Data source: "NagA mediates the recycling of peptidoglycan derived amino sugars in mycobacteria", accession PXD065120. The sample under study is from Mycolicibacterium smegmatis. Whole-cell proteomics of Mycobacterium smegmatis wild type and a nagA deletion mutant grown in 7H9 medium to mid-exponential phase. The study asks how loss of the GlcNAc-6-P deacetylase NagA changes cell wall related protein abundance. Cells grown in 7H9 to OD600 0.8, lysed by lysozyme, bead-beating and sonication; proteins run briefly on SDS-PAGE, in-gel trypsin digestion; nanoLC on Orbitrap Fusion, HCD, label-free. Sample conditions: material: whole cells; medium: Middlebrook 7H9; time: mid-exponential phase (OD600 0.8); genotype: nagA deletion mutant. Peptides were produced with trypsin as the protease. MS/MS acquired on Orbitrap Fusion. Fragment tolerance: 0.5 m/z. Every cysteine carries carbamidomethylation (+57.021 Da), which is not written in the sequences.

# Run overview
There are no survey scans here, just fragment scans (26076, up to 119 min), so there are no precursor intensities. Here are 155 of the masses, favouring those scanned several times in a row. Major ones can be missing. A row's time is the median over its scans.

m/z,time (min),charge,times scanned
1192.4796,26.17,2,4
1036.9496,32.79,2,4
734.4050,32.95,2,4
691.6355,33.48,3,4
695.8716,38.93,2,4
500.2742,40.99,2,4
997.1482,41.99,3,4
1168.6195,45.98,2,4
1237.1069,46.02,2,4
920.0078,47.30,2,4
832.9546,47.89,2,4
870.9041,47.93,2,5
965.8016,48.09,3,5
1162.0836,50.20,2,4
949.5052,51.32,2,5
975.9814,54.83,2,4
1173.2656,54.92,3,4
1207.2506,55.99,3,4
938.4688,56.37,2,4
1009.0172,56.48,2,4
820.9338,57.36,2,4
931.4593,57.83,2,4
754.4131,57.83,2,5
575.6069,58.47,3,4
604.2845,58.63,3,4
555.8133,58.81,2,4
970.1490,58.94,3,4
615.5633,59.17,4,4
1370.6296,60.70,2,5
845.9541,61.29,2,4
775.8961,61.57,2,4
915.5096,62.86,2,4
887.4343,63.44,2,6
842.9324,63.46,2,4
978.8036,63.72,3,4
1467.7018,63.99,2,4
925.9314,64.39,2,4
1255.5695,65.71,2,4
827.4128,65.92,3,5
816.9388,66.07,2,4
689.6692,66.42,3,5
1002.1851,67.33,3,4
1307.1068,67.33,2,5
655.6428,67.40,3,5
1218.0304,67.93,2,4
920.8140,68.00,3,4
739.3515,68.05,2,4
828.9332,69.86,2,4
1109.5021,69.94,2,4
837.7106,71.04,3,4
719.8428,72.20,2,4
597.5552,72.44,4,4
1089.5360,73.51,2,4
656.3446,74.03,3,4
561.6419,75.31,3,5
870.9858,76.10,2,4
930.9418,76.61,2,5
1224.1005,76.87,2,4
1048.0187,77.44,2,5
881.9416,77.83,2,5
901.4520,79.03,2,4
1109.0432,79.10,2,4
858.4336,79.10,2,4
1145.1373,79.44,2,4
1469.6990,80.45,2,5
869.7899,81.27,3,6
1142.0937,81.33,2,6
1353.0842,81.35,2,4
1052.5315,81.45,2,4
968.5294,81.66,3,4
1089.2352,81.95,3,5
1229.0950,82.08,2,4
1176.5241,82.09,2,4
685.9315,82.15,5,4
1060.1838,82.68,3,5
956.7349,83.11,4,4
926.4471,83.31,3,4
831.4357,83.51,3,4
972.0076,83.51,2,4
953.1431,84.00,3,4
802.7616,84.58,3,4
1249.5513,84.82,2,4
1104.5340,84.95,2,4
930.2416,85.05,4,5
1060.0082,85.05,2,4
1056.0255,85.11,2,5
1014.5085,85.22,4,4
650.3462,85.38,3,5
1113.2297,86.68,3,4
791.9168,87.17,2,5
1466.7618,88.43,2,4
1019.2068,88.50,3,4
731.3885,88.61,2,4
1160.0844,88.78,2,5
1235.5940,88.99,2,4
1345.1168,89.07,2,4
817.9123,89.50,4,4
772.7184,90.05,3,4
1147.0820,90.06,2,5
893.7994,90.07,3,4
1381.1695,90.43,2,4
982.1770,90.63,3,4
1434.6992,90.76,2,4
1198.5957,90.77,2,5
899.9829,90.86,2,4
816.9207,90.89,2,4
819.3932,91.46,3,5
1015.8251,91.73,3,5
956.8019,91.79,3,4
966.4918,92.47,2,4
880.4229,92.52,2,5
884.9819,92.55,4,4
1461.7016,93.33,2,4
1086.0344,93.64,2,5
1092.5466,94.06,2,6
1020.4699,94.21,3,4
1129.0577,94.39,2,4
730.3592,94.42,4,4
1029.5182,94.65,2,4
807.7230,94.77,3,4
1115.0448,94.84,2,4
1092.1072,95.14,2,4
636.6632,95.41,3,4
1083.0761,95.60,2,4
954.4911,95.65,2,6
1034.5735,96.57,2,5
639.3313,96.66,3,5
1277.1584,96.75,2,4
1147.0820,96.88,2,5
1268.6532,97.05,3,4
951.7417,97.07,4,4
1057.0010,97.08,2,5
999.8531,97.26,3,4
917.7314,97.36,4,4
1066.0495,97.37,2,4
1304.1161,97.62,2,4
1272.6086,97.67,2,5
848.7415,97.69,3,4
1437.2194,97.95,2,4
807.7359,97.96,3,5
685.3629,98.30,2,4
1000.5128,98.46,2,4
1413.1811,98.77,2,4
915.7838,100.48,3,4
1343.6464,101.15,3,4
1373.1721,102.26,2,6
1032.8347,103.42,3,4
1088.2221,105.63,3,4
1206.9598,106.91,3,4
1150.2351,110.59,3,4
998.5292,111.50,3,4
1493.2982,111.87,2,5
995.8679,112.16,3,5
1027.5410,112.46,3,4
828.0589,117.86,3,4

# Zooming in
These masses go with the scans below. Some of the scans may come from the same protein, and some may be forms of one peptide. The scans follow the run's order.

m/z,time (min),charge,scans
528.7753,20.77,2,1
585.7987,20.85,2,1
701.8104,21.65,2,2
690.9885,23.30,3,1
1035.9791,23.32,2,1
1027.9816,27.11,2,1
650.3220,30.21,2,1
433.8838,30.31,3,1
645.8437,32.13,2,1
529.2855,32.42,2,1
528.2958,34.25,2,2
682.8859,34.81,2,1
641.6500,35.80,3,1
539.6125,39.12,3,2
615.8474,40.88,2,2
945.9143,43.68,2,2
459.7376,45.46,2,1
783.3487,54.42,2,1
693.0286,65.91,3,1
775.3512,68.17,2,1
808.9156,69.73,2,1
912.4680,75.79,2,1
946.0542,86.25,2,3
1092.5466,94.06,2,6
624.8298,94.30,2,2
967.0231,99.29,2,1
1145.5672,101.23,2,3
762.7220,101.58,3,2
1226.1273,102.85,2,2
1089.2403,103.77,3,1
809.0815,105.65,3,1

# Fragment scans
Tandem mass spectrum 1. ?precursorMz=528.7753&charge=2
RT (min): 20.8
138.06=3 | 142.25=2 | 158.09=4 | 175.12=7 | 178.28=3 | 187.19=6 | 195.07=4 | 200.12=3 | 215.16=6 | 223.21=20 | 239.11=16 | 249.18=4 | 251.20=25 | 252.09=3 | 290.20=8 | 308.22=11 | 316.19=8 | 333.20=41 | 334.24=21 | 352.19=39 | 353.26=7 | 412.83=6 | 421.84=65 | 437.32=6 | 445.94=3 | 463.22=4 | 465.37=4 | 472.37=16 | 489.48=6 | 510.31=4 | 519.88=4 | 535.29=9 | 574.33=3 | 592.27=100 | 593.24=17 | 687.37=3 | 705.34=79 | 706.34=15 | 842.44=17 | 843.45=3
Peptide matches:
1) LTHLGSDTGR	near certain, 99%
From: Aspartyl/glutamyl-tRNA(Asn/Gln) amidotransferase subunit B (gatB, A0QUX1)
Identified fragments: y1-NH3 = 158.09, y1 = 175.12, a2 = 187.19, y3-NH3 = 316.19, y3 = 333.20, b3 = 352.19, y8^2 = 421.84, a4 = 437.32, b4 = 465.37, y9^2 = 472.37, parent-H2O^2 = 519.88, y5 = 535.29, y6-H2O = 574.33, y6 = 592.27, y6+i = 593.24, y7-H2O = 687.37, y7 = 705.34, y8 = 842.44, y8+i = 843.45

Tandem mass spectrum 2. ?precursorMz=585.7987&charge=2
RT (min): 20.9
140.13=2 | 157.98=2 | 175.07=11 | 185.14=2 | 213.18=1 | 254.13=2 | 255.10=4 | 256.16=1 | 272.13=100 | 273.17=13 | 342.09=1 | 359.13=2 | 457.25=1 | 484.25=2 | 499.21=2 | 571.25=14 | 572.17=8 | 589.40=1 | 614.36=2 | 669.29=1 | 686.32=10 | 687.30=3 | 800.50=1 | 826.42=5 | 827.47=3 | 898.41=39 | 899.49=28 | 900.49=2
Peptide matches:
1) LVDSRDPDPR as its M+1 isotope	toss-up, 55%
From: Pup deamidase/depupylase (dop, A0QZ49), if the peptide is right
Identified fragments: y1 = 175.07, a2 = 185.14, b2 = 213.18, y2-H2O = 254.13, y2-NH3 = 255.10, y2 = 272.13, y4 = 484.25, b5 = 571.25, b6-NH3 = 669.29, b6 = 686.32, b6+i = 687.30, b8 = 898.41, b8+i = 899.49

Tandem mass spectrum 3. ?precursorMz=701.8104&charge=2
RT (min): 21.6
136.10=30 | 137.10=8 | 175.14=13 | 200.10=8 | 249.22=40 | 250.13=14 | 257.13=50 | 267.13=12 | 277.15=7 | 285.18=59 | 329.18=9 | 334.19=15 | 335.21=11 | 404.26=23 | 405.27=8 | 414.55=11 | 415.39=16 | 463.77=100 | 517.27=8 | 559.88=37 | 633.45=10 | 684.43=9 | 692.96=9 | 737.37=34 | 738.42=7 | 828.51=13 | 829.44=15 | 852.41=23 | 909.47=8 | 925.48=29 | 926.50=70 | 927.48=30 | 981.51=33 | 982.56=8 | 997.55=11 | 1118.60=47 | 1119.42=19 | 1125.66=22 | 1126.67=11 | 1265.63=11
Peptide matches:
1) HFHEDGYTSPGR	near certain, 99%
From: Aspartyl/glutamyl-tRNA(Asn/Gln) amidotransferase subunit B (gatB, A0QUX1)
Identified fragments: imm(Y) = 136.10, y1 = 175.14, a2 = 257.13, b2-H2O = 267.13, b2 = 285.18, y3 = 329.18, b3-H2O = 404.26, b3-H2O+i = 405.27, y5 = 517.27, y10^2 = 559.88, y11^2 = 633.45, parent-H2O^2 = 692.96, y7 = 737.37, y7+i = 738.42, y8 = 852.41, y9 = 981.51, y9+i = 982.56, y10 = 1118.60, y10+i = 1119.42, y11 = 1265.63

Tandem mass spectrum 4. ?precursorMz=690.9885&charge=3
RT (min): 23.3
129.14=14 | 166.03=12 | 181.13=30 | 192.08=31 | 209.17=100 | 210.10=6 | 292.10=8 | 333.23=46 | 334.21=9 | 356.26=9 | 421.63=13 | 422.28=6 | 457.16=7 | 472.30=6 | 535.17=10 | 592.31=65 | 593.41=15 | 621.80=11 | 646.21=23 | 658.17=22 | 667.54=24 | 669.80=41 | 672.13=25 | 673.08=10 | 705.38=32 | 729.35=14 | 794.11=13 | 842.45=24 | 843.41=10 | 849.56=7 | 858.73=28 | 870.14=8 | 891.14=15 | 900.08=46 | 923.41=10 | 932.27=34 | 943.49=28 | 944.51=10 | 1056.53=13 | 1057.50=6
Against scan 1, the neutral mass is about 1014.41 Da heavier. Shared peaks include that scan's y3, y5, y6, y7, y8 and y9^2.
Peptide matches:
1) AHM[+15.9949]EEDTGKLTHLGSDTGR	near certain, 99%
From: Aspartyl/glutamyl-tRNA(Asn/Gln) amidotransferase subunit B (gatB, A0QUX1)
Identified fragments: a2 = 181.13, b2 = 209.17, y3 = 333.23, b3 = 356.26, a4 = 457.16, y9^2 = 472.30, y5 = 535.17, y6 = 592.31, y6+i = 593.41, y17^3 or y12^2 = 621.80, y18^3 = 667.54, y13^2 = 672.13, y7 = 705.38, b6 or y14^2 = 729.35, y15^2 = 794.11, y8 = 842.45, y8+i = 843.41, y16-H2O^2 = 849.56, y16^2 = 858.73, b16^2 = 870.14, y17-NH3^2 or y17-H2O^2 = 923.41, y17^2 = 932.27, y9 = 943.49, y9+i = 944.51, y10 = 1056.53, y10+i = 1057.50

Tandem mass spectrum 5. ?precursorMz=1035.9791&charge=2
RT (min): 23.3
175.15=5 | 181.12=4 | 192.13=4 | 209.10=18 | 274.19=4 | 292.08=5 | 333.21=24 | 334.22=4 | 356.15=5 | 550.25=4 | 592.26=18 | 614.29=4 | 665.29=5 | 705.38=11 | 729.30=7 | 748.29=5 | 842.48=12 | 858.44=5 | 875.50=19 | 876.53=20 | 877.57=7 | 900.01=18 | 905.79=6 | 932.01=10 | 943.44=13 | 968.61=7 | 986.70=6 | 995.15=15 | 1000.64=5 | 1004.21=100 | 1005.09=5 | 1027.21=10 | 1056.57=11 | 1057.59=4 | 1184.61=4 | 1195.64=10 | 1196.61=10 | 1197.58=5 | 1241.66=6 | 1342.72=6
Same neutral mass as scan 4, at another charge and at about the same time. The peaks in common include scan 4's y3, y6, y7, y8, y9, y10, y16^2 and y17^2.
Peptide matches:
1) AHM[+15.9949]EEDTGKLTHLGSDTGR	near certain, 99%
From: Aspartyl/glutamyl-tRNA(Asn/Gln) amidotransferase subunit B (gatB, A0QUX1)
Identified fragments: y1 = 175.15, a2 = 181.12, b2-NH3 = 192.13, b2 = 209.10, y3 = 333.21, b3 = 356.15, y6 = 592.26, b5 = 614.29, y7 = 705.38, b6 = 729.30, y8 = 842.48, y16^2 = 858.44, y17^2 = 932.01, y9 = 943.44, y18^2 = 1000.64, parent-H2O^2 = 1027.21, y10 = 1056.57, y10+i = 1057.59, y11 = 1184.61, y12 = 1241.66, y13 = 1342.72

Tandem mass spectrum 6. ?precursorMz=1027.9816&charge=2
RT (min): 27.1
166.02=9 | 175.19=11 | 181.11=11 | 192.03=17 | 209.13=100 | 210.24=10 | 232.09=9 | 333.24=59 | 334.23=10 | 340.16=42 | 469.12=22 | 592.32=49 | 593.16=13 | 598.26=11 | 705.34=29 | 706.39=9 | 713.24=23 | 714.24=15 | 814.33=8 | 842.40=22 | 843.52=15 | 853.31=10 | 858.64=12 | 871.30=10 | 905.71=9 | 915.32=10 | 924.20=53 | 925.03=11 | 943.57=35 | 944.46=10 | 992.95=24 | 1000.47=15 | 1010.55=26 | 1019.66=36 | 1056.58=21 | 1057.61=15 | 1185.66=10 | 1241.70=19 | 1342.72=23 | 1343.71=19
Compared with scan 5, the neutral mass is about 15.99 Da lighter. Recurring here: that scan's y6, y7, y8, y9, y10, y12, y13 and y16^2. Shifted by that mass, divided by the ion's charge: scan 5's b3 to 340.16, b5 to 598.26, b6 to 713.24, y17^2 to 924.20, y18^2 to 992.95.
Peptide matches:
1) AHMEEDTGKLTHLGSDTGR	near certain, 99%
From: Aspartyl/glutamyl-tRNA(Asn/Gln) amidotransferase subunit B (gatB, A0QUX1)
Identified fragments: y1 = 175.19, a2 = 181.11, b2 = 209.13, y2 = 232.09, y3 = 333.24, b3 = 340.16, b4 = 469.12, y6 = 592.32, y6+i = 593.16, b5 = 598.26, y7 = 705.34, y7+i = 706.39, b6 = 713.24, b7 = 814.33, y8 = 842.40, y8+i = 843.52, b8-H2O = 853.31, y16^2 = 858.64, b8 = 871.30, y17^2 = 924.20, y9 = 943.57, y9+i = 944.46, y18^2 = 992.95, y10 = 1056.58, y10+i = 1057.61, y12 = 1241.70, y13 = 1342.72, y13+i = 1343.71

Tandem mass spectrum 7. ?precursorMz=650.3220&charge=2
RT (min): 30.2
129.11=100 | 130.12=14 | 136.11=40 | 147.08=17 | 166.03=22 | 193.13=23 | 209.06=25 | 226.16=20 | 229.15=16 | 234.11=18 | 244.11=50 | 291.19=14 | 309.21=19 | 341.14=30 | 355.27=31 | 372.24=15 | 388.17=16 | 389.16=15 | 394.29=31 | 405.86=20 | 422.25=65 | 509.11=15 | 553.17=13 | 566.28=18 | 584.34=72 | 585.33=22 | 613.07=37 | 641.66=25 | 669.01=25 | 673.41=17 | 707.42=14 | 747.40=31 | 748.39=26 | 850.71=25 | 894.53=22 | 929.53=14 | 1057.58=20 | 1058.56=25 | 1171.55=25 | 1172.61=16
Peptide matches:
1) KNYFYPDQPK	near certain, 99%
From: Aspartyl/glutamyl-tRNA(Asn/Gln) amidotransferase subunit B (gatB, A0QUX1)
Identified fragments: y1-H2O = 129.11, imm(Y) = 136.11, y1 = 147.08, b2-NH3 or y2-H2O = 226.16, y2 = 244.11, y3-NH3 = 355.27, y3 = 372.24, b3-H2O = 388.17, b4 = 553.17, y5-H2O = 566.28, y5 = 584.34, y5+i = 585.33, parent-H2O^2 = 641.66, y6 = 747.40, y7 = 894.53, y8 = 1057.58, y9 = 1171.55, y9+i = 1172.61

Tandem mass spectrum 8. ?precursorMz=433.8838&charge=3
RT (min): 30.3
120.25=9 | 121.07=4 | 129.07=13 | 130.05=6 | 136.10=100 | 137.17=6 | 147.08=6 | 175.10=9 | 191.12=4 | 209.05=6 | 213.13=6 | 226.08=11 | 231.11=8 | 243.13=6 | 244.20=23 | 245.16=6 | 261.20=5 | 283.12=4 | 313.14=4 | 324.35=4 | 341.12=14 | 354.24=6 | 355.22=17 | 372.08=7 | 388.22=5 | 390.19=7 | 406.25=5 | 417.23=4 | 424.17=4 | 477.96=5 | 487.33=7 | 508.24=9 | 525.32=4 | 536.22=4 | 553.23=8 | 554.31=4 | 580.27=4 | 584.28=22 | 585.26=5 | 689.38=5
The same neutral mass as scan 7, at another charge and at about the same time. The peaks in common include that scan's b4, y1, y2 and y5.
Peptide matches:
1) KNYFYPDQPK	near certain, 99%
From: Aspartyl/glutamyl-tRNA(Asn/Gln) amidotransferase subunit B (gatB, A0QUX1)
Identified fragments: imm(F) = 120.25, y1-H2O = 129.07, imm(Y) = 136.10, y1 = 147.08, b2-NH3 or y2-H2O = 226.08, b2 = 243.13, y2 = 244.20, y3-H2O = 354.24, y3-NH3 = 355.22, b3-H2O = 388.22, b3 = 406.25, y4 = 487.33, b4-NH3 = 536.22, b4 = 553.23, b4+i = 554.31, y5 = 584.28, y5+i = 585.26

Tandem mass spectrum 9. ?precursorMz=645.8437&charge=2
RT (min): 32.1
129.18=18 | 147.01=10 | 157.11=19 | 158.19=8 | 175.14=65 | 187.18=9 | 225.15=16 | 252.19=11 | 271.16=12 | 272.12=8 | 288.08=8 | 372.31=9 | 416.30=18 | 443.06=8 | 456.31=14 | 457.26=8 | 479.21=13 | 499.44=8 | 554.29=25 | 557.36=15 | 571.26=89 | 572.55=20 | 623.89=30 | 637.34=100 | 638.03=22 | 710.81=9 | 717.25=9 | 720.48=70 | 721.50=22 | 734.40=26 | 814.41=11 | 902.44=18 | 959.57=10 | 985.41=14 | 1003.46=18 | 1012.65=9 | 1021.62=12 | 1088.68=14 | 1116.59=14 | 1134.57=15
Peptide matches:
1) RLGEDYPATIR	near certain, 99%
From: OsmC-like protein (MSMEG_2421, A0QV23)
Identified fragments: a1 = 129.18, y1-H2O = 157.11, y1 = 175.14, b2-H2O = 252.19, y2-NH3 = 271.16, y2 = 288.08, y3-NH3 = 372.31, b7^2 = 416.30, b4 = 456.31, b5-NH3 = 554.29, y5 = 557.36, b5 = 571.26, parent-H2O^2 = 637.34, b6-NH3 = 717.25, y6 = 720.48, y6+i = 721.50, b6 = 734.40, b7-NH3 = 814.41, b8 = 902.44, b9-H2O = 985.41, b9 = 1003.46, y9 = 1021.62, b10 = 1116.59, y10 = 1134.57

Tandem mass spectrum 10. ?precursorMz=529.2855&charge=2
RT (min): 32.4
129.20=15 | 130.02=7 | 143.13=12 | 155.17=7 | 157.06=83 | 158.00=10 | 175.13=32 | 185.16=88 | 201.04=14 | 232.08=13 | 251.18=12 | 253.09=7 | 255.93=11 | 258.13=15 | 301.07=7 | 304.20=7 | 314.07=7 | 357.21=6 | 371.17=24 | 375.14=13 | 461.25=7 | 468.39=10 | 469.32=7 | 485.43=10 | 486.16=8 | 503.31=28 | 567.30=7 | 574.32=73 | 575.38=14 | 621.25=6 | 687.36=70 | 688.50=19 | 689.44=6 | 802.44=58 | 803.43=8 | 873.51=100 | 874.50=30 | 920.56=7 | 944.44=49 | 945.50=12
Peptide matches:
1) LAADLAQAER	near certain, 99%
From: 2-keto-4-pentenoate hydratase (MSMEG_5940, A0R4S8)
Identified fragments: a2 = 157.06, y1 = 175.13, b2 = 185.16, y2 = 304.20, y3-H2O = 357.21, b4 = 371.17, y3 = 375.14, y4-NH3 = 486.16, y4 = 503.31, y5 = 574.32, y5+i = 575.38, y6 = 687.36, y6+i = 688.50, y7 = 802.44, y7+i = 803.43, y8 = 873.51, y8+i = 874.50, y9 = 944.44, y9+i = 945.50

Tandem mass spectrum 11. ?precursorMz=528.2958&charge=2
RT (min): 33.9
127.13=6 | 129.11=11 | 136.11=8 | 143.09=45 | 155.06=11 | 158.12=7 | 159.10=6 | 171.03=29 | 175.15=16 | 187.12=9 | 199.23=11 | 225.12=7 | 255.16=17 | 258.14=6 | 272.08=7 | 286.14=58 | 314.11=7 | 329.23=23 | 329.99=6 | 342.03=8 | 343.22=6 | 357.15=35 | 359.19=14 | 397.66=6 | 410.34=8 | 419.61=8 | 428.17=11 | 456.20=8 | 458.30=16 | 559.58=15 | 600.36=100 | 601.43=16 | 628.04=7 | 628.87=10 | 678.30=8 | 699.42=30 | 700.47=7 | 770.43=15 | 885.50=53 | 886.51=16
Peptide matches:
1) AVDAVAAVSPR	near certain, 99%
From: Thiamine-binding protein domain-containing protein (MSMEG_0231, A0QP08)
Identified fragments: a2 = 143.09, y1-NH3 = 158.12, b2 = 171.03, y1 = 175.15, y2-NH3 = 255.16, a3 = 258.14, y2 = 272.08, b3 = 286.14, a4 = 329.23, b4 = 357.15, y3 = 359.19, b5 = 456.20, y4 = 458.30, y6 = 600.36, y6+i = 601.43, y7 = 699.42, y7+i = 700.47, y8 = 770.43, y9 = 885.50, y9+i = 886.51

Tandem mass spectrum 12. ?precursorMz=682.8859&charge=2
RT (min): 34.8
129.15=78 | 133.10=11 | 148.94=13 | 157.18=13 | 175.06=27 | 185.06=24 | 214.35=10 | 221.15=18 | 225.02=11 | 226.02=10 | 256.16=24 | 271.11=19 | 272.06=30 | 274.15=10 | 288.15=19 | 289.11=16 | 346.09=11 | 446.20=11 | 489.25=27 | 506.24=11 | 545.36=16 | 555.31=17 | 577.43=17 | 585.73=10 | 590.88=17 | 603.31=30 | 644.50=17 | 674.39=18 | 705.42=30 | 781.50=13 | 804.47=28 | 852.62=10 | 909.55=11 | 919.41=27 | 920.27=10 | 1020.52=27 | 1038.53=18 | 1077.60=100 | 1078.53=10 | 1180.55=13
Peptide matches:
1) ALAAEGAHVVITGR	near certain, 99%
From: 3-oxoacyl-[acyl-carrier-protein] reductase MabA (MSMEI_1125, I7FFG0)
Identified fragments: a2 = 157.18, y1 = 175.06, b2 = 185.06, b3 = 256.16, y4 = 446.20, y5 = 545.36, y11^2 = 555.31, y12^2 = 590.88, y6 = 644.50, y7 = 781.50, y8 = 852.62, y9 = 909.55, b10 = 919.41, b10+i = 920.27, y10-H2O = 1020.52, y10 = 1038.53, y12 = 1180.55

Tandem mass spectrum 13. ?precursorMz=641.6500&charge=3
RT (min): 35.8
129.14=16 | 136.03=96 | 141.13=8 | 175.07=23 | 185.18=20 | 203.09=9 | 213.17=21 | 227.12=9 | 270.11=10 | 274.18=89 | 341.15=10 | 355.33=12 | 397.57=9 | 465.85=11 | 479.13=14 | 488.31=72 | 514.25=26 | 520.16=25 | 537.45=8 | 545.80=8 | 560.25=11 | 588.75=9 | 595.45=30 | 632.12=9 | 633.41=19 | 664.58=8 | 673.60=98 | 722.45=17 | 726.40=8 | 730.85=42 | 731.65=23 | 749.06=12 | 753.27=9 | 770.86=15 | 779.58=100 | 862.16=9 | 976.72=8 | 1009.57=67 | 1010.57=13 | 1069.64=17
Peptide matches:
1) SDYPDGVVDHERPLAPR	near certain, 99%
From: Phosphohistidine phosphatase (MSMEG_5006, A0R268)
Identified fragments: imm(Y) = 136.03, y1 = 175.07, b2 = 203.09, y6^2 = 355.33, y10^3 = 397.57, b9-H2O^2 = 465.85, y8^2 = 488.31, y14^3 = 520.16, y9^2 = 545.80, b5-H2O = 560.25, y10^2 = 595.45, y12-H2O^2 = 664.58, y12^2 = 673.60, y13^2 = 730.85, y14^2 = 779.58

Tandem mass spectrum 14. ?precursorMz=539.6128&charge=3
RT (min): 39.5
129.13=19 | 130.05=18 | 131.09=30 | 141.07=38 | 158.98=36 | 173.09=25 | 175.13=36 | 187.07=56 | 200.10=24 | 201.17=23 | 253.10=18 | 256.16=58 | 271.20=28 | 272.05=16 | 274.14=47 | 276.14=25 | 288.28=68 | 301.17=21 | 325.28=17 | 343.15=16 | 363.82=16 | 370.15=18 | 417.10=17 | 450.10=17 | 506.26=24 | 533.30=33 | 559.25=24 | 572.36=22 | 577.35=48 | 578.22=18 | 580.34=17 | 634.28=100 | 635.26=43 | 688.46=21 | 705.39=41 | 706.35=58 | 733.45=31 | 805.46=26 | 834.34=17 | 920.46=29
Peptide matches:
1) QAAVLDAGGTVTQETR	near certain, 99%
From: Aspartyl/glutamyl-tRNA(Asn/Gln) amidotransferase subunit B (gatB, A0QUX1)
Identified fragments: y1 = 175.13, b2 = 200.10, b3-H2O = 253.10, b3 = 271.20, y2 = 276.14, b8^2 = 363.82, b4 = 370.15, y4 = 533.30, y11-NH3^2 or y11-H2O^2 = 559.25, b6-H2O = 580.34, y5 = 634.28, y5+i = 635.26, y6 = 733.45, y7 = 834.34

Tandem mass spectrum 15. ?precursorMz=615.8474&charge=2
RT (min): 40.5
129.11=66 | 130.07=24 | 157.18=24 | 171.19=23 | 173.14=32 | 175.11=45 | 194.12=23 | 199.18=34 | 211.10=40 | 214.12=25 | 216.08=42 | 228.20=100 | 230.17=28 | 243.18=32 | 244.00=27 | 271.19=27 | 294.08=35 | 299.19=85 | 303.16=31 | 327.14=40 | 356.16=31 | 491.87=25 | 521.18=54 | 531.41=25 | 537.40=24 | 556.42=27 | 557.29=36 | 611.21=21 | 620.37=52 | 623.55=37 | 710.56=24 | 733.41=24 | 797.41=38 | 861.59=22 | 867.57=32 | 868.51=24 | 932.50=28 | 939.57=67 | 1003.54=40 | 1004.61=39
Peptide matches:
1) VQAAGAIVGAVM[+15.9949]K	near certain, 99%
From: Aspartyl/glutamyl-tRNA(Asn/Gln) amidotransferase subunit B (gatB, A0QUX1)
Identified fragments: y1-H2O = 129.11, b2-NH3 = 211.10, b2 = 228.20, a3 = 271.19, y2 = 294.08, b3 = 299.19, y5 = 521.18, b7 = 611.21, y6 = 620.37, y7 = 733.41, y9 = 861.59, y10 = 932.50, y11 = 1003.54

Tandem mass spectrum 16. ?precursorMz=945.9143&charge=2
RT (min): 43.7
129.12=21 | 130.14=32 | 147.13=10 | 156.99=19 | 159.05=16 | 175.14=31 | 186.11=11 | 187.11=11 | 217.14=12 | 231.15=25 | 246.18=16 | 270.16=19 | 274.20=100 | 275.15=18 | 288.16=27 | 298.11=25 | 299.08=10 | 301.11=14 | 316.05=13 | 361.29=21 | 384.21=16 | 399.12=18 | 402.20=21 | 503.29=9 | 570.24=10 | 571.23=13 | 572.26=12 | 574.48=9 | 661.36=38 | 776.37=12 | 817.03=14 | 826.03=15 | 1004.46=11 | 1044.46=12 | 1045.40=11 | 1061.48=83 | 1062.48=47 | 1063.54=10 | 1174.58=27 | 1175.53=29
Peptide matches:
1) EWTDGQIGNNDSANDVR	near certain, 99%
From: Formamidase (MSMEI_5190, I7GF71)
Identified fragments: imm(W) = 159.05, y1 = 175.14, y2 = 274.20, a2 = 288.16, b2-H2O = 298.11, b2 = 316.05, b3-H2O = 399.12, y4 = 503.29, b5-H2O = 571.23, y6 = 661.36, y7 = 776.37, y9 = 1004.46, y10-NH3 = 1044.46, y10 = 1061.48, y10+i = 1062.48, y11 = 1174.58

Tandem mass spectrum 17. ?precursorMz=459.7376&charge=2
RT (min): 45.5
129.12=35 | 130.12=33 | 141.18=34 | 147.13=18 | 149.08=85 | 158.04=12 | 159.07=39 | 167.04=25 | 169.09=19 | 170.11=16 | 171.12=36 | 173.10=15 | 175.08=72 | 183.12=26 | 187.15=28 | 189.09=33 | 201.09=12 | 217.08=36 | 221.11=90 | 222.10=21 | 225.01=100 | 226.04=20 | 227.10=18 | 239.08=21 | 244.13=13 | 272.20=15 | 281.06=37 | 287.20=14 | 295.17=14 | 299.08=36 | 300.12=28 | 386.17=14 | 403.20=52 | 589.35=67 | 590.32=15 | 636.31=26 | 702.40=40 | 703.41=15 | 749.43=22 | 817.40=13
Peptide matches:
1) TDLWVER	near certain, 99%
From: OsmC-like protein (MSMEG_2421, A0QV23)
Identified fragments: y1-NH3 = 158.04, imm(W) = 159.07, y1 = 175.08, a2 = 189.09, b2 = 217.08, y2-NH3 = 287.20, y4^2 = 295.17, y3-NH3 = 386.17, y3 = 403.20, y4 = 589.35, y4+i = 590.32, y5 = 702.40, y5+i = 703.41, y6 = 817.40

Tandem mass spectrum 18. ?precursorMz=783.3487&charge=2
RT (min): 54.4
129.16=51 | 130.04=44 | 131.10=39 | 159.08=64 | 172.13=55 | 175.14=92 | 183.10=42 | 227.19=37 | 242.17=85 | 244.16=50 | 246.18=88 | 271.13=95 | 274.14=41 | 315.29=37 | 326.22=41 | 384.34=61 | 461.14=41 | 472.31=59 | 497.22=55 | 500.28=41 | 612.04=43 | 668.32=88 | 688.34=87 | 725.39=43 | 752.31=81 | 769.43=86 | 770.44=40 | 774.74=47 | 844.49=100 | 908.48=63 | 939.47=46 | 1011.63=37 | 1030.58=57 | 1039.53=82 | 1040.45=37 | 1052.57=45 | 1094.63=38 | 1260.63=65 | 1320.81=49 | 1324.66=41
Peptide matches:
1) IQDDWGVSDEVM[+15.9949]R	very likely, 90%
From: Aspartyl/glutamyl-tRNA(Asn/Gln) amidotransferase subunit B (gatB, A0QUX1)
Identified fragments: imm(W) = 159.08, y1 = 175.14, b2 = 242.17, b4 = 472.31, y6 = 752.31, parent-H2O^2 = 774.74, y8 = 908.48, y9 = 1094.63, y11 = 1324.66

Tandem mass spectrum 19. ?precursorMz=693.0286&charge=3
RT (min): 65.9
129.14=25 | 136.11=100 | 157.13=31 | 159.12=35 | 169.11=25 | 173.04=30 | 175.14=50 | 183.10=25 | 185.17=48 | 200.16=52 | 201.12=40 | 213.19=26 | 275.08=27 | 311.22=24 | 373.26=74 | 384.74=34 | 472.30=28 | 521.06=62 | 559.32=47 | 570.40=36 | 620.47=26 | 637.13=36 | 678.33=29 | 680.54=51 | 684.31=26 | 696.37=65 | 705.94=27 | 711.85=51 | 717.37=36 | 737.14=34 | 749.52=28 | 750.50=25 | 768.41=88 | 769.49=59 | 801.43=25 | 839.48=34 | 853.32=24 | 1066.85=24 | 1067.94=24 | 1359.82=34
Peptide matches:
1) IAYGTVLSGDQYLHSVPTR	near certain, 99%
From: adenosylhomocysteine nucleosidase (mtnN, I7FH72)
Identified fragments: imm(Y) = 136.11, a2 or y1-H2O = 157.13, y1 = 175.14, b2 = 185.17, y3 = 373.26, y4 = 472.30, y5 = 559.32, y11^2 = 637.13, y6-H2O = 678.33, y12^2 = 680.54, y6 = 696.37, y13^2 = 737.14, b16^2 = 853.32, y12 = 1359.82

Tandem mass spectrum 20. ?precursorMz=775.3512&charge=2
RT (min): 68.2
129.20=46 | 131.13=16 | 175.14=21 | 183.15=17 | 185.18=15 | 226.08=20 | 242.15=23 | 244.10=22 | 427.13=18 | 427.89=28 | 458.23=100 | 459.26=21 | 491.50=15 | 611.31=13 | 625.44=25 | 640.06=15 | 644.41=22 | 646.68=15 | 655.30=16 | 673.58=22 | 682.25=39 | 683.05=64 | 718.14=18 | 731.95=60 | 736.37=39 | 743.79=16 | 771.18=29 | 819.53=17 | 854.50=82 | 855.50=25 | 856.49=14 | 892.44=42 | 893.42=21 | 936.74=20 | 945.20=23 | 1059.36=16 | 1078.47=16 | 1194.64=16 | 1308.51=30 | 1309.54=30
Relative to scan 18, the neutral mass is about 16.00 Da lighter. Shared peaks include that scan's b2 and y1. Moved by the same mass: scan 18's y6 to 736.37, y8 to 892.44, y9 to 1078.47, y11 to 1308.51.
Peptide matches:
1) IQDDWGVSDEVMR	very likely, 90%
From: Aspartyl/glutamyl-tRNA(Asn/Gln) amidotransferase subunit B (gatB, A0QUX1)
Identified fragments: y1 = 175.14, b2 = 242.15, y6 = 736.37, y8 = 892.44, y8+i = 893.42, y9 = 1078.47, y11 = 1308.51, y11+i = 1309.54

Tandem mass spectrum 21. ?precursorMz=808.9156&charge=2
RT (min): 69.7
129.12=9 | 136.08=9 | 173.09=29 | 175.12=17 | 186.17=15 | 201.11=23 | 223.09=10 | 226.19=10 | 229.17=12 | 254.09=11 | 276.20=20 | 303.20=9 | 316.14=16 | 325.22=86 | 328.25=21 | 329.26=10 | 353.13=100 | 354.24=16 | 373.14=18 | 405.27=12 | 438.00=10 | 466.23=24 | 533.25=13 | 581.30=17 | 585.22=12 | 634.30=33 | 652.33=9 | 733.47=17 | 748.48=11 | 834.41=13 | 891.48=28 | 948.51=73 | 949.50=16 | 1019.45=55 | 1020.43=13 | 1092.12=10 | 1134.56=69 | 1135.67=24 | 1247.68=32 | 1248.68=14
The same neutral mass as scan 14, in a different charge state, but 30 min later. The peaks in common include that scan's y1, y2, y4, y5, y6 and y7.
Peptide matches:
1) QAAVLDAGGTVTQETR	near certain, 99%
From: Aspartyl/glutamyl-tRNA(Asn/Gln) amidotransferase subunit B (gatB, A0QUX1)
Identified fragments: y1 = 175.12, b3-NH3 = 254.09, y2 = 276.20, b4-NH3 = 353.13, b4-NH3+i = 354.24, y3 = 405.27, b5-NH3 = 466.23, y4 = 533.25, b6-NH3 = 581.30, y5 = 634.30, b7-NH3 = 652.33, y6 = 733.47, y7 = 834.41, y8 = 891.48, y9 = 948.51, y9+i = 949.50, y10 = 1019.45, y10+i = 1020.43, y11 = 1134.56, y11+i = 1135.67, y12 = 1247.68, y12+i = 1248.68

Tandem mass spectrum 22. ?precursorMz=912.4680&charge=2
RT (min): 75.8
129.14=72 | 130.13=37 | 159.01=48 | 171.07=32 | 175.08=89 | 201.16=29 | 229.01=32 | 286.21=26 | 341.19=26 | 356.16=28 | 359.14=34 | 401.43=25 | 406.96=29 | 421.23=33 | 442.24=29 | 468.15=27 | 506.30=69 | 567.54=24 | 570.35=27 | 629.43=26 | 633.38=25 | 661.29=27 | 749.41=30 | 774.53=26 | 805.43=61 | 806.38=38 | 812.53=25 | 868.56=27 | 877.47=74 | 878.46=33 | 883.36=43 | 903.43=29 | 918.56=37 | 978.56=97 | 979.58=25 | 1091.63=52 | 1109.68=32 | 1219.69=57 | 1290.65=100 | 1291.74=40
Peptide matches:
1) FTDGIAQLTGAATAPAYR	near certain, 99%
From: Acetyltransferase, GNAT family (MSMEI_0973, I7FF19)
Identified fragments: y1 = 175.08, b4 = 421.23, y4 = 506.30, y6-NH3 = 661.29, y7 = 749.41, y9 = 877.47, y9+i = 878.46, parent-H2O^2 = 903.43, y10 = 978.56, y10+i = 979.58, y11 = 1091.63, y12 = 1219.69, y13 = 1290.65, y13+i = 1291.74

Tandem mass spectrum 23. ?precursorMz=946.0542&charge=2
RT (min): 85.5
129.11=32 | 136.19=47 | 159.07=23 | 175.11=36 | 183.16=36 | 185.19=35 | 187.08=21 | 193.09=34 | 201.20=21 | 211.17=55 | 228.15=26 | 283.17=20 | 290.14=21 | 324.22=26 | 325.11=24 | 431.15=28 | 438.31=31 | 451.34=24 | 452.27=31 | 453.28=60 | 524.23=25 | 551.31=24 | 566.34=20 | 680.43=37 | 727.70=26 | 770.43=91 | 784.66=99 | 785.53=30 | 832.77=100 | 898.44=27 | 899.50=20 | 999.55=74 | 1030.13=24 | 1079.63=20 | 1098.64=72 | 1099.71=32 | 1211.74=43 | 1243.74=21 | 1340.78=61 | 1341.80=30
Peptide matches:
1) AGVPLIEIVTKPIEGAGAR	near certain, 99%
From: Aspartyl/glutamyl-tRNA(Asn/Gln) amidotransferase subunit B (gatB, A0QUX1)
Identified fragments: b2 = 129.11, y1 = 175.11, b3 = 228.15, y5 = 431.15, b5 = 438.31, b6 = 551.31, b7 = 680.43, y14^2 = 727.70, y8 = 770.43, y16^2 = 832.77, y9 = 898.44, y9+i = 899.50, y10 = 999.55, y11 = 1098.64, y11+i = 1099.71, y12 = 1211.74, y13 = 1340.78, y13+i = 1341.80

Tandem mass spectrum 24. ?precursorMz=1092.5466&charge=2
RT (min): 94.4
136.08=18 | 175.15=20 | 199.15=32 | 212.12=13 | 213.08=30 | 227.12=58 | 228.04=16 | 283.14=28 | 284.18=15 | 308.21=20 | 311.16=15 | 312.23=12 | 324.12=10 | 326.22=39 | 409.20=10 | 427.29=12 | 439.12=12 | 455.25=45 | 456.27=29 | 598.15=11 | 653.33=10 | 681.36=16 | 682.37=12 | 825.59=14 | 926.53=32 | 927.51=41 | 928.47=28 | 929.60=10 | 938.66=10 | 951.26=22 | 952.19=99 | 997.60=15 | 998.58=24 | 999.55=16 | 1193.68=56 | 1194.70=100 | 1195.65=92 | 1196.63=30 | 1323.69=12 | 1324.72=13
Peptide matches:
1) YFPEPDLEPVAPSPELVER	very likely, 90%
From: Aspartyl/glutamyl-tRNA(Asn/Gln) amidotransferase subunit B (gatB, A0QUX1)
Identified fragments: y1 = 175.15, a2 = 283.14, b2 = 311.16, y8 = 926.53, y9 = 997.60, y11 = 1193.68

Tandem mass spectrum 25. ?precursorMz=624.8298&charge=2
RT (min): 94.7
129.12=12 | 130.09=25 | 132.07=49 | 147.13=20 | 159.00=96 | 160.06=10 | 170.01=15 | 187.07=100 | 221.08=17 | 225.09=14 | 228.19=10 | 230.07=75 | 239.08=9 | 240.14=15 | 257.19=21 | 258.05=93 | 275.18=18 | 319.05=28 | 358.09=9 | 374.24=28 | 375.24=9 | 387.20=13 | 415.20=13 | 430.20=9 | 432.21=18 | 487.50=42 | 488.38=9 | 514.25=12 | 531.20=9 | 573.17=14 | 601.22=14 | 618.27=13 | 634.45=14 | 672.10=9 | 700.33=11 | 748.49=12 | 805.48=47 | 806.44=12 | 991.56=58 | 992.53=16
Peptide matches:
1) AWWGNFLVQK	near certain, 99%
From: Aspartyl/glutamyl-tRNA(Asn/Gln) amidotransferase subunit B (gatB, A0QUX1)
Identified fragments: y1-H2O = 129.12, y1-NH3 = 130.09, y1 = 147.13, imm(W) = 159.00, a2 = 230.07, b2-H2O = 240.14, y2-H2O = 257.19, b2 = 258.05, y2 = 275.18, y3 = 374.24, y3+i = 375.24, y4 = 487.50, y4+i = 488.38, y5 = 634.45, y6 = 748.49, y7 = 805.48, y7+i = 806.44, y8 = 991.56, y8+i = 992.53

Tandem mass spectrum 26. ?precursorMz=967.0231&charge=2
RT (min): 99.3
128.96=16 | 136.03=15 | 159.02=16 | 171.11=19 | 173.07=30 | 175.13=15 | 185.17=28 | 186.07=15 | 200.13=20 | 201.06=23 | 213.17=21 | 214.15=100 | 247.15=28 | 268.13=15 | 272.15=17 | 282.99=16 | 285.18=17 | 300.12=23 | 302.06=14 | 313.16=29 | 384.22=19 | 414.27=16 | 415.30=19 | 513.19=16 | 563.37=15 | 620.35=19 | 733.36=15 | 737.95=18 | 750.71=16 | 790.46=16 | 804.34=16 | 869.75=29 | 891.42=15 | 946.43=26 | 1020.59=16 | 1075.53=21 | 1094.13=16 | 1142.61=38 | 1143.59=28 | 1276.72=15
Peptide matches:
1) VNVAEGDVIQAGHLIAVID	very likely, 90%
From: Biotinylated protein TB7.3 homolog (MSMEG_1917, Q9XCD6)
Identified fragments: b2 = 214.15, y2 = 247.15, a3 = 285.18, b3 = 313.16, b4 = 384.22, b5 = 513.19

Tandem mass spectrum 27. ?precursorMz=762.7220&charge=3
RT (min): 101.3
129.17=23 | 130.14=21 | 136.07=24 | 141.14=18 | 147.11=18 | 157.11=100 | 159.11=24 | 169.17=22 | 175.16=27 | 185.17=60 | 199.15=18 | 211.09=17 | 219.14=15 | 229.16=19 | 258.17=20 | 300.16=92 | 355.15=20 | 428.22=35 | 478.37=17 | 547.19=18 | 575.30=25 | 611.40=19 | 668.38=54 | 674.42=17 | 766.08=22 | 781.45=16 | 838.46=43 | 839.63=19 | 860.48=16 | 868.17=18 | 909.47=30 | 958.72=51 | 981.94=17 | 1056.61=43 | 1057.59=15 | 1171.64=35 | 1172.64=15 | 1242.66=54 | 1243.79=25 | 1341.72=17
Peptide matches:
1) AIDAPAGSDFVADFAGLGSVHLR	near certain, 99%
From: 2-keto-4-pentenoate hydratase (MSMEG_5940, A0R4S8)
Identified fragments: a2 or y1-H2O = 157.11, y1 = 175.16, b2 = 185.17, b3 = 300.16, y5 = 611.40, y6 = 668.38, y7 = 781.45, y8 = 838.46, y8+i = 839.63, y9 = 909.47, y19^2 = 958.72, y10 = 1056.61, y10+i = 1057.59, y11 = 1171.64, y11+i = 1172.64, y12 = 1242.66, y12+i = 1243.79, y13 = 1341.72

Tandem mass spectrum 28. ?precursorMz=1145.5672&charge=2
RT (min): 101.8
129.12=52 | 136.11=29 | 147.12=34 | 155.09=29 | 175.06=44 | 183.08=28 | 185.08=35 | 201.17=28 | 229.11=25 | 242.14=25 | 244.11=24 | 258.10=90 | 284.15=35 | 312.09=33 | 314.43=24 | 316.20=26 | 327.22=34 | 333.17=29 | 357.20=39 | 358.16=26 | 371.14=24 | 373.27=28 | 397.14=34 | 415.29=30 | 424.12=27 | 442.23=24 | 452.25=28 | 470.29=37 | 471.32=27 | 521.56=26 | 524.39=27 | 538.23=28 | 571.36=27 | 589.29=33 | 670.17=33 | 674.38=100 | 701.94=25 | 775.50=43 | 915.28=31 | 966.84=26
Peptide matches:
1) GAEVLVGNEDVEGVFTPGELMK	very likely, 90%
From: OsmC-like protein (MSMEG_2421, A0QV23)
Identified fragments: b2 = 129.12, y1 = 147.12, b3 = 258.10, b4 = 357.20, y3-H2O = 373.27, a5 = 442.23, b5-H2O = 452.25, b5 = 470.29, y6 = 674.38, y7 = 775.50

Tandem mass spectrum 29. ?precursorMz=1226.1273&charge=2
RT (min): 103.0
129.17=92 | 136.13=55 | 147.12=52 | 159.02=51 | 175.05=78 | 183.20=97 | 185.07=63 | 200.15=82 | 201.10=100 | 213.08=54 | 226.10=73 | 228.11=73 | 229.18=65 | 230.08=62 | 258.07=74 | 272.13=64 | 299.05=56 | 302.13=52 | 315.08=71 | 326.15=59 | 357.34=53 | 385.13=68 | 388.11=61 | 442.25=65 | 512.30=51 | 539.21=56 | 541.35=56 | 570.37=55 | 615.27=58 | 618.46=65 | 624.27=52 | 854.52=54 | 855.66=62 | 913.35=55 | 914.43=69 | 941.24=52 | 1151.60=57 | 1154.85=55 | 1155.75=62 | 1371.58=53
Peptide matches:
1) DLVNAGAVELVAATVDHGVSSEAAR	very likely, 90%
From: Aspartyl/glutamyl-tRNA(Asn/Gln) amidotransferase subunit B (gatB, A0QUX1)
Identified fragments: y1 = 175.05, a2 = 201.10, y2-H2O = 228.11, b4 = 442.25, b6 = 570.37, b7-NH3 = 624.27, y9 = 913.35

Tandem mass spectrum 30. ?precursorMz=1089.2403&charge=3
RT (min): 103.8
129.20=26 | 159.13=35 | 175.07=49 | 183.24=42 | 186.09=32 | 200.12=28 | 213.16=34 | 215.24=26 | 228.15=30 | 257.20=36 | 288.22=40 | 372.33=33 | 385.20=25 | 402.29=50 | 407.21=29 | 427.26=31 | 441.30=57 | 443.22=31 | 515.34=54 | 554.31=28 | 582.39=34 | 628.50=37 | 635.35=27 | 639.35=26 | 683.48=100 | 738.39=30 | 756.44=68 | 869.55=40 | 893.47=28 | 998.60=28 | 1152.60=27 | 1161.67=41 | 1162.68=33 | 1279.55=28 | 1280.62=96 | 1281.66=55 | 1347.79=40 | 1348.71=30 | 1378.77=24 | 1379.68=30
Peptide matches:
1) SRQPITPLTDGNPDIDVVDAYEIQLINIR	near certain, 99%
From: 2-keto-4-pentenoate hydratase (MSMEG_5940, A0R4S8)
Identified fragments: y1 = 175.07, y2 = 288.22, b3 = 372.33, y3-NH3 = 385.20, y3 = 402.29, y4 = 515.34, a5 = 554.31, b5 = 582.39, y5 = 628.50, b6 = 683.48, y6 = 756.44, y7 = 869.55, b8 = 893.47, y8 = 998.60, y9 = 1161.67, y9+i = 1162.68, b12 = 1280.62, b12+i = 1281.66, y11 = 1347.79, y11+i = 1348.71

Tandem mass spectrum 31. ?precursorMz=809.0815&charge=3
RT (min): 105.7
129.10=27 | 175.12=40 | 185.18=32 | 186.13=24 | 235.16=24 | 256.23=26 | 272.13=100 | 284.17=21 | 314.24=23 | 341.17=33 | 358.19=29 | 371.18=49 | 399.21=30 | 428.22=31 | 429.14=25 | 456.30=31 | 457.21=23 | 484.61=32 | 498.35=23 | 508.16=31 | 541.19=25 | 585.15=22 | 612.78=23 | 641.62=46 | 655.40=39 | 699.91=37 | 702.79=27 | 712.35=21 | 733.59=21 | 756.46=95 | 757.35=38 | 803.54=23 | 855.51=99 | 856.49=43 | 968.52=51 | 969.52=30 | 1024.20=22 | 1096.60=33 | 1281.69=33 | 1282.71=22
Peptide matches:
1) FDGPWDELALGGAQLVTFHVPR	near certain, 99%
From: Phosphohistidine phosphatase (MSMEG_5006, A0R268)
Identified fragments: y1 = 175.12, a2 = 235.16, y2 = 272.13, y3 = 371.18, b4-H2O = 399.21, y12^3 or y7^2 = 428.22, y4 = 508.16, b5-H2O = 585.15, y11^2 = 612.78, y12^2 = 641.62, y5 = 655.40, y19^3 = 702.79, y14^2 = 733.59, y6 = 756.46, y6+i = 757.35, y7 = 855.51, y7+i = 856.49, y8 = 968.52, y8+i = 969.52, y9 = 1096.60, y12 = 1281.69, y12+i = 1282.71

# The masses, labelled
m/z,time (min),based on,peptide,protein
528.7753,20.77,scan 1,LTHLGSDTGR,gatB
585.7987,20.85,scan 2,LVDSRDPDPR as its M+1 isotope (uncertain),"dop, if the peptide is right"
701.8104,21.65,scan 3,HFHEDGYTSPGR,gatB
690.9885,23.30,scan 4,AHM[+15.9949]EEDTGKLTHLGSDTGR,gatB
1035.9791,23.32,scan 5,AHM[+15.9949]EEDTGKLTHLGSDTGR,gatB
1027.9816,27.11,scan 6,AHMEEDTGKLTHLGSDTGR,gatB
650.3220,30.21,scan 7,KNYFYPDQPK,gatB
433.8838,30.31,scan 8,KNYFYPDQPK,gatB
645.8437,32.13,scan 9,RLGEDYPATIR,OsmC-like protein (A0QV23)
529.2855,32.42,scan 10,LAADLAQAER,2-keto-4-pentenoate hydratase (A0R4S8)
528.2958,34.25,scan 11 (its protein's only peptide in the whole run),AVDAVAAVSPR,Thiamine-binding protein domain-containing protein (A0QP08) (rests on one peptide)
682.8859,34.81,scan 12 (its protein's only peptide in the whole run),ALAAEGAHVVITGR,3-oxoacyl-[acyl-carrier-protein] reductase MabA (I7FFG0) (rests on one peptide)
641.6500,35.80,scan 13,SDYPDGVVDHERPLAPR,Phosphohistidine phosphatase (A0R268)
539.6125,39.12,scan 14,QAAVLDAGGTVTQETR,gatB
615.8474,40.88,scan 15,VQAAGAIVGAVM[+15.9949]K,gatB
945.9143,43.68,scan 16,EWTDGQIGNNDSANDVR,Formamidase (I7GF71)
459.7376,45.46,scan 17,TDLWVER,OsmC-like protein (A0QV23)
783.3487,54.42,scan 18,IQDDWGVSDEVM[+15.9949]R,gatB
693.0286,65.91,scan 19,IAYGTVLSGDQYLHSVPTR,mtnN
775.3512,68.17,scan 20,IQDDWGVSDEVMR,gatB
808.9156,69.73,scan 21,QAAVLDAGGTVTQETR,gatB
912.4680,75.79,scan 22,FTDGIAQLTGAATAPAYR,"Acetyltransferase, GNAT family (I7FF19)"
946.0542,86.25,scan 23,AGVPLIEIVTKPIEGAGAR,gatB
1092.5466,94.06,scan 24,YFPEPDLEPVAPSPELVER,gatB
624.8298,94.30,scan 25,AWWGNFLVQK,gatB
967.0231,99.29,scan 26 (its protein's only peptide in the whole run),VNVAEGDVIQAGHLIAVID,MSMEG_1917 (rests on one peptide)
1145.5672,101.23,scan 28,GAEVLVGNEDVEGVFTPGELMK,OsmC-like protein (A0QV23)
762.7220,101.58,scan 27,AIDAPAGSDFVADFAGLGSVHLR,2-keto-4-pentenoate hydratase (A0R4S8)
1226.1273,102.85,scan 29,DLVNAGAVELVAATVDHGVSSEAAR,gatB
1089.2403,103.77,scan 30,SRQPITPLTDGNPDIDVVDAYEIQLINIR,2-keto-4-pentenoate hydratase (A0R4S8)
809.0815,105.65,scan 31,FDGPWDELALGGAQLVTFHVPR,Phosphohistidine phosphatase (A0R268)

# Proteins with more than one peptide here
- Scans 1, 3, 4, 5, 6, 7, 8, 14, 15, 18, 20, 21, 23, 24, 25 and 29: 11 peptides of Aspartyl/glutamyl-tRNA(Asn/Gln) amidotransferase subunit B (gatB, A0QUX1). These scans cover residues 95-104, 138-156, 170-188, 261-288, 298-316, 332-379 and 469-481 of its 503 residues.
- Scans 9, 17 and 28: 3 peptides of OsmC-like protein (MSMEG_2421, A0QV23). These scans cover residues 2-8, 21-42 and 60-70 of its 139 residues.
- Scans 10, 27 and 30: 3 peptides of 2-keto-4-pentenoate hydratase (MSMEG_5940, A0R4S8). These scans cover residues 10-48 and 237-259 of its 261 residues.
- Scans 13 and 31: 2 peptides of Phosphohistidine phosphatase (MSMEG_5006, A0R268). These scans cover residues 12-28 and 145-166 of its 166 residues.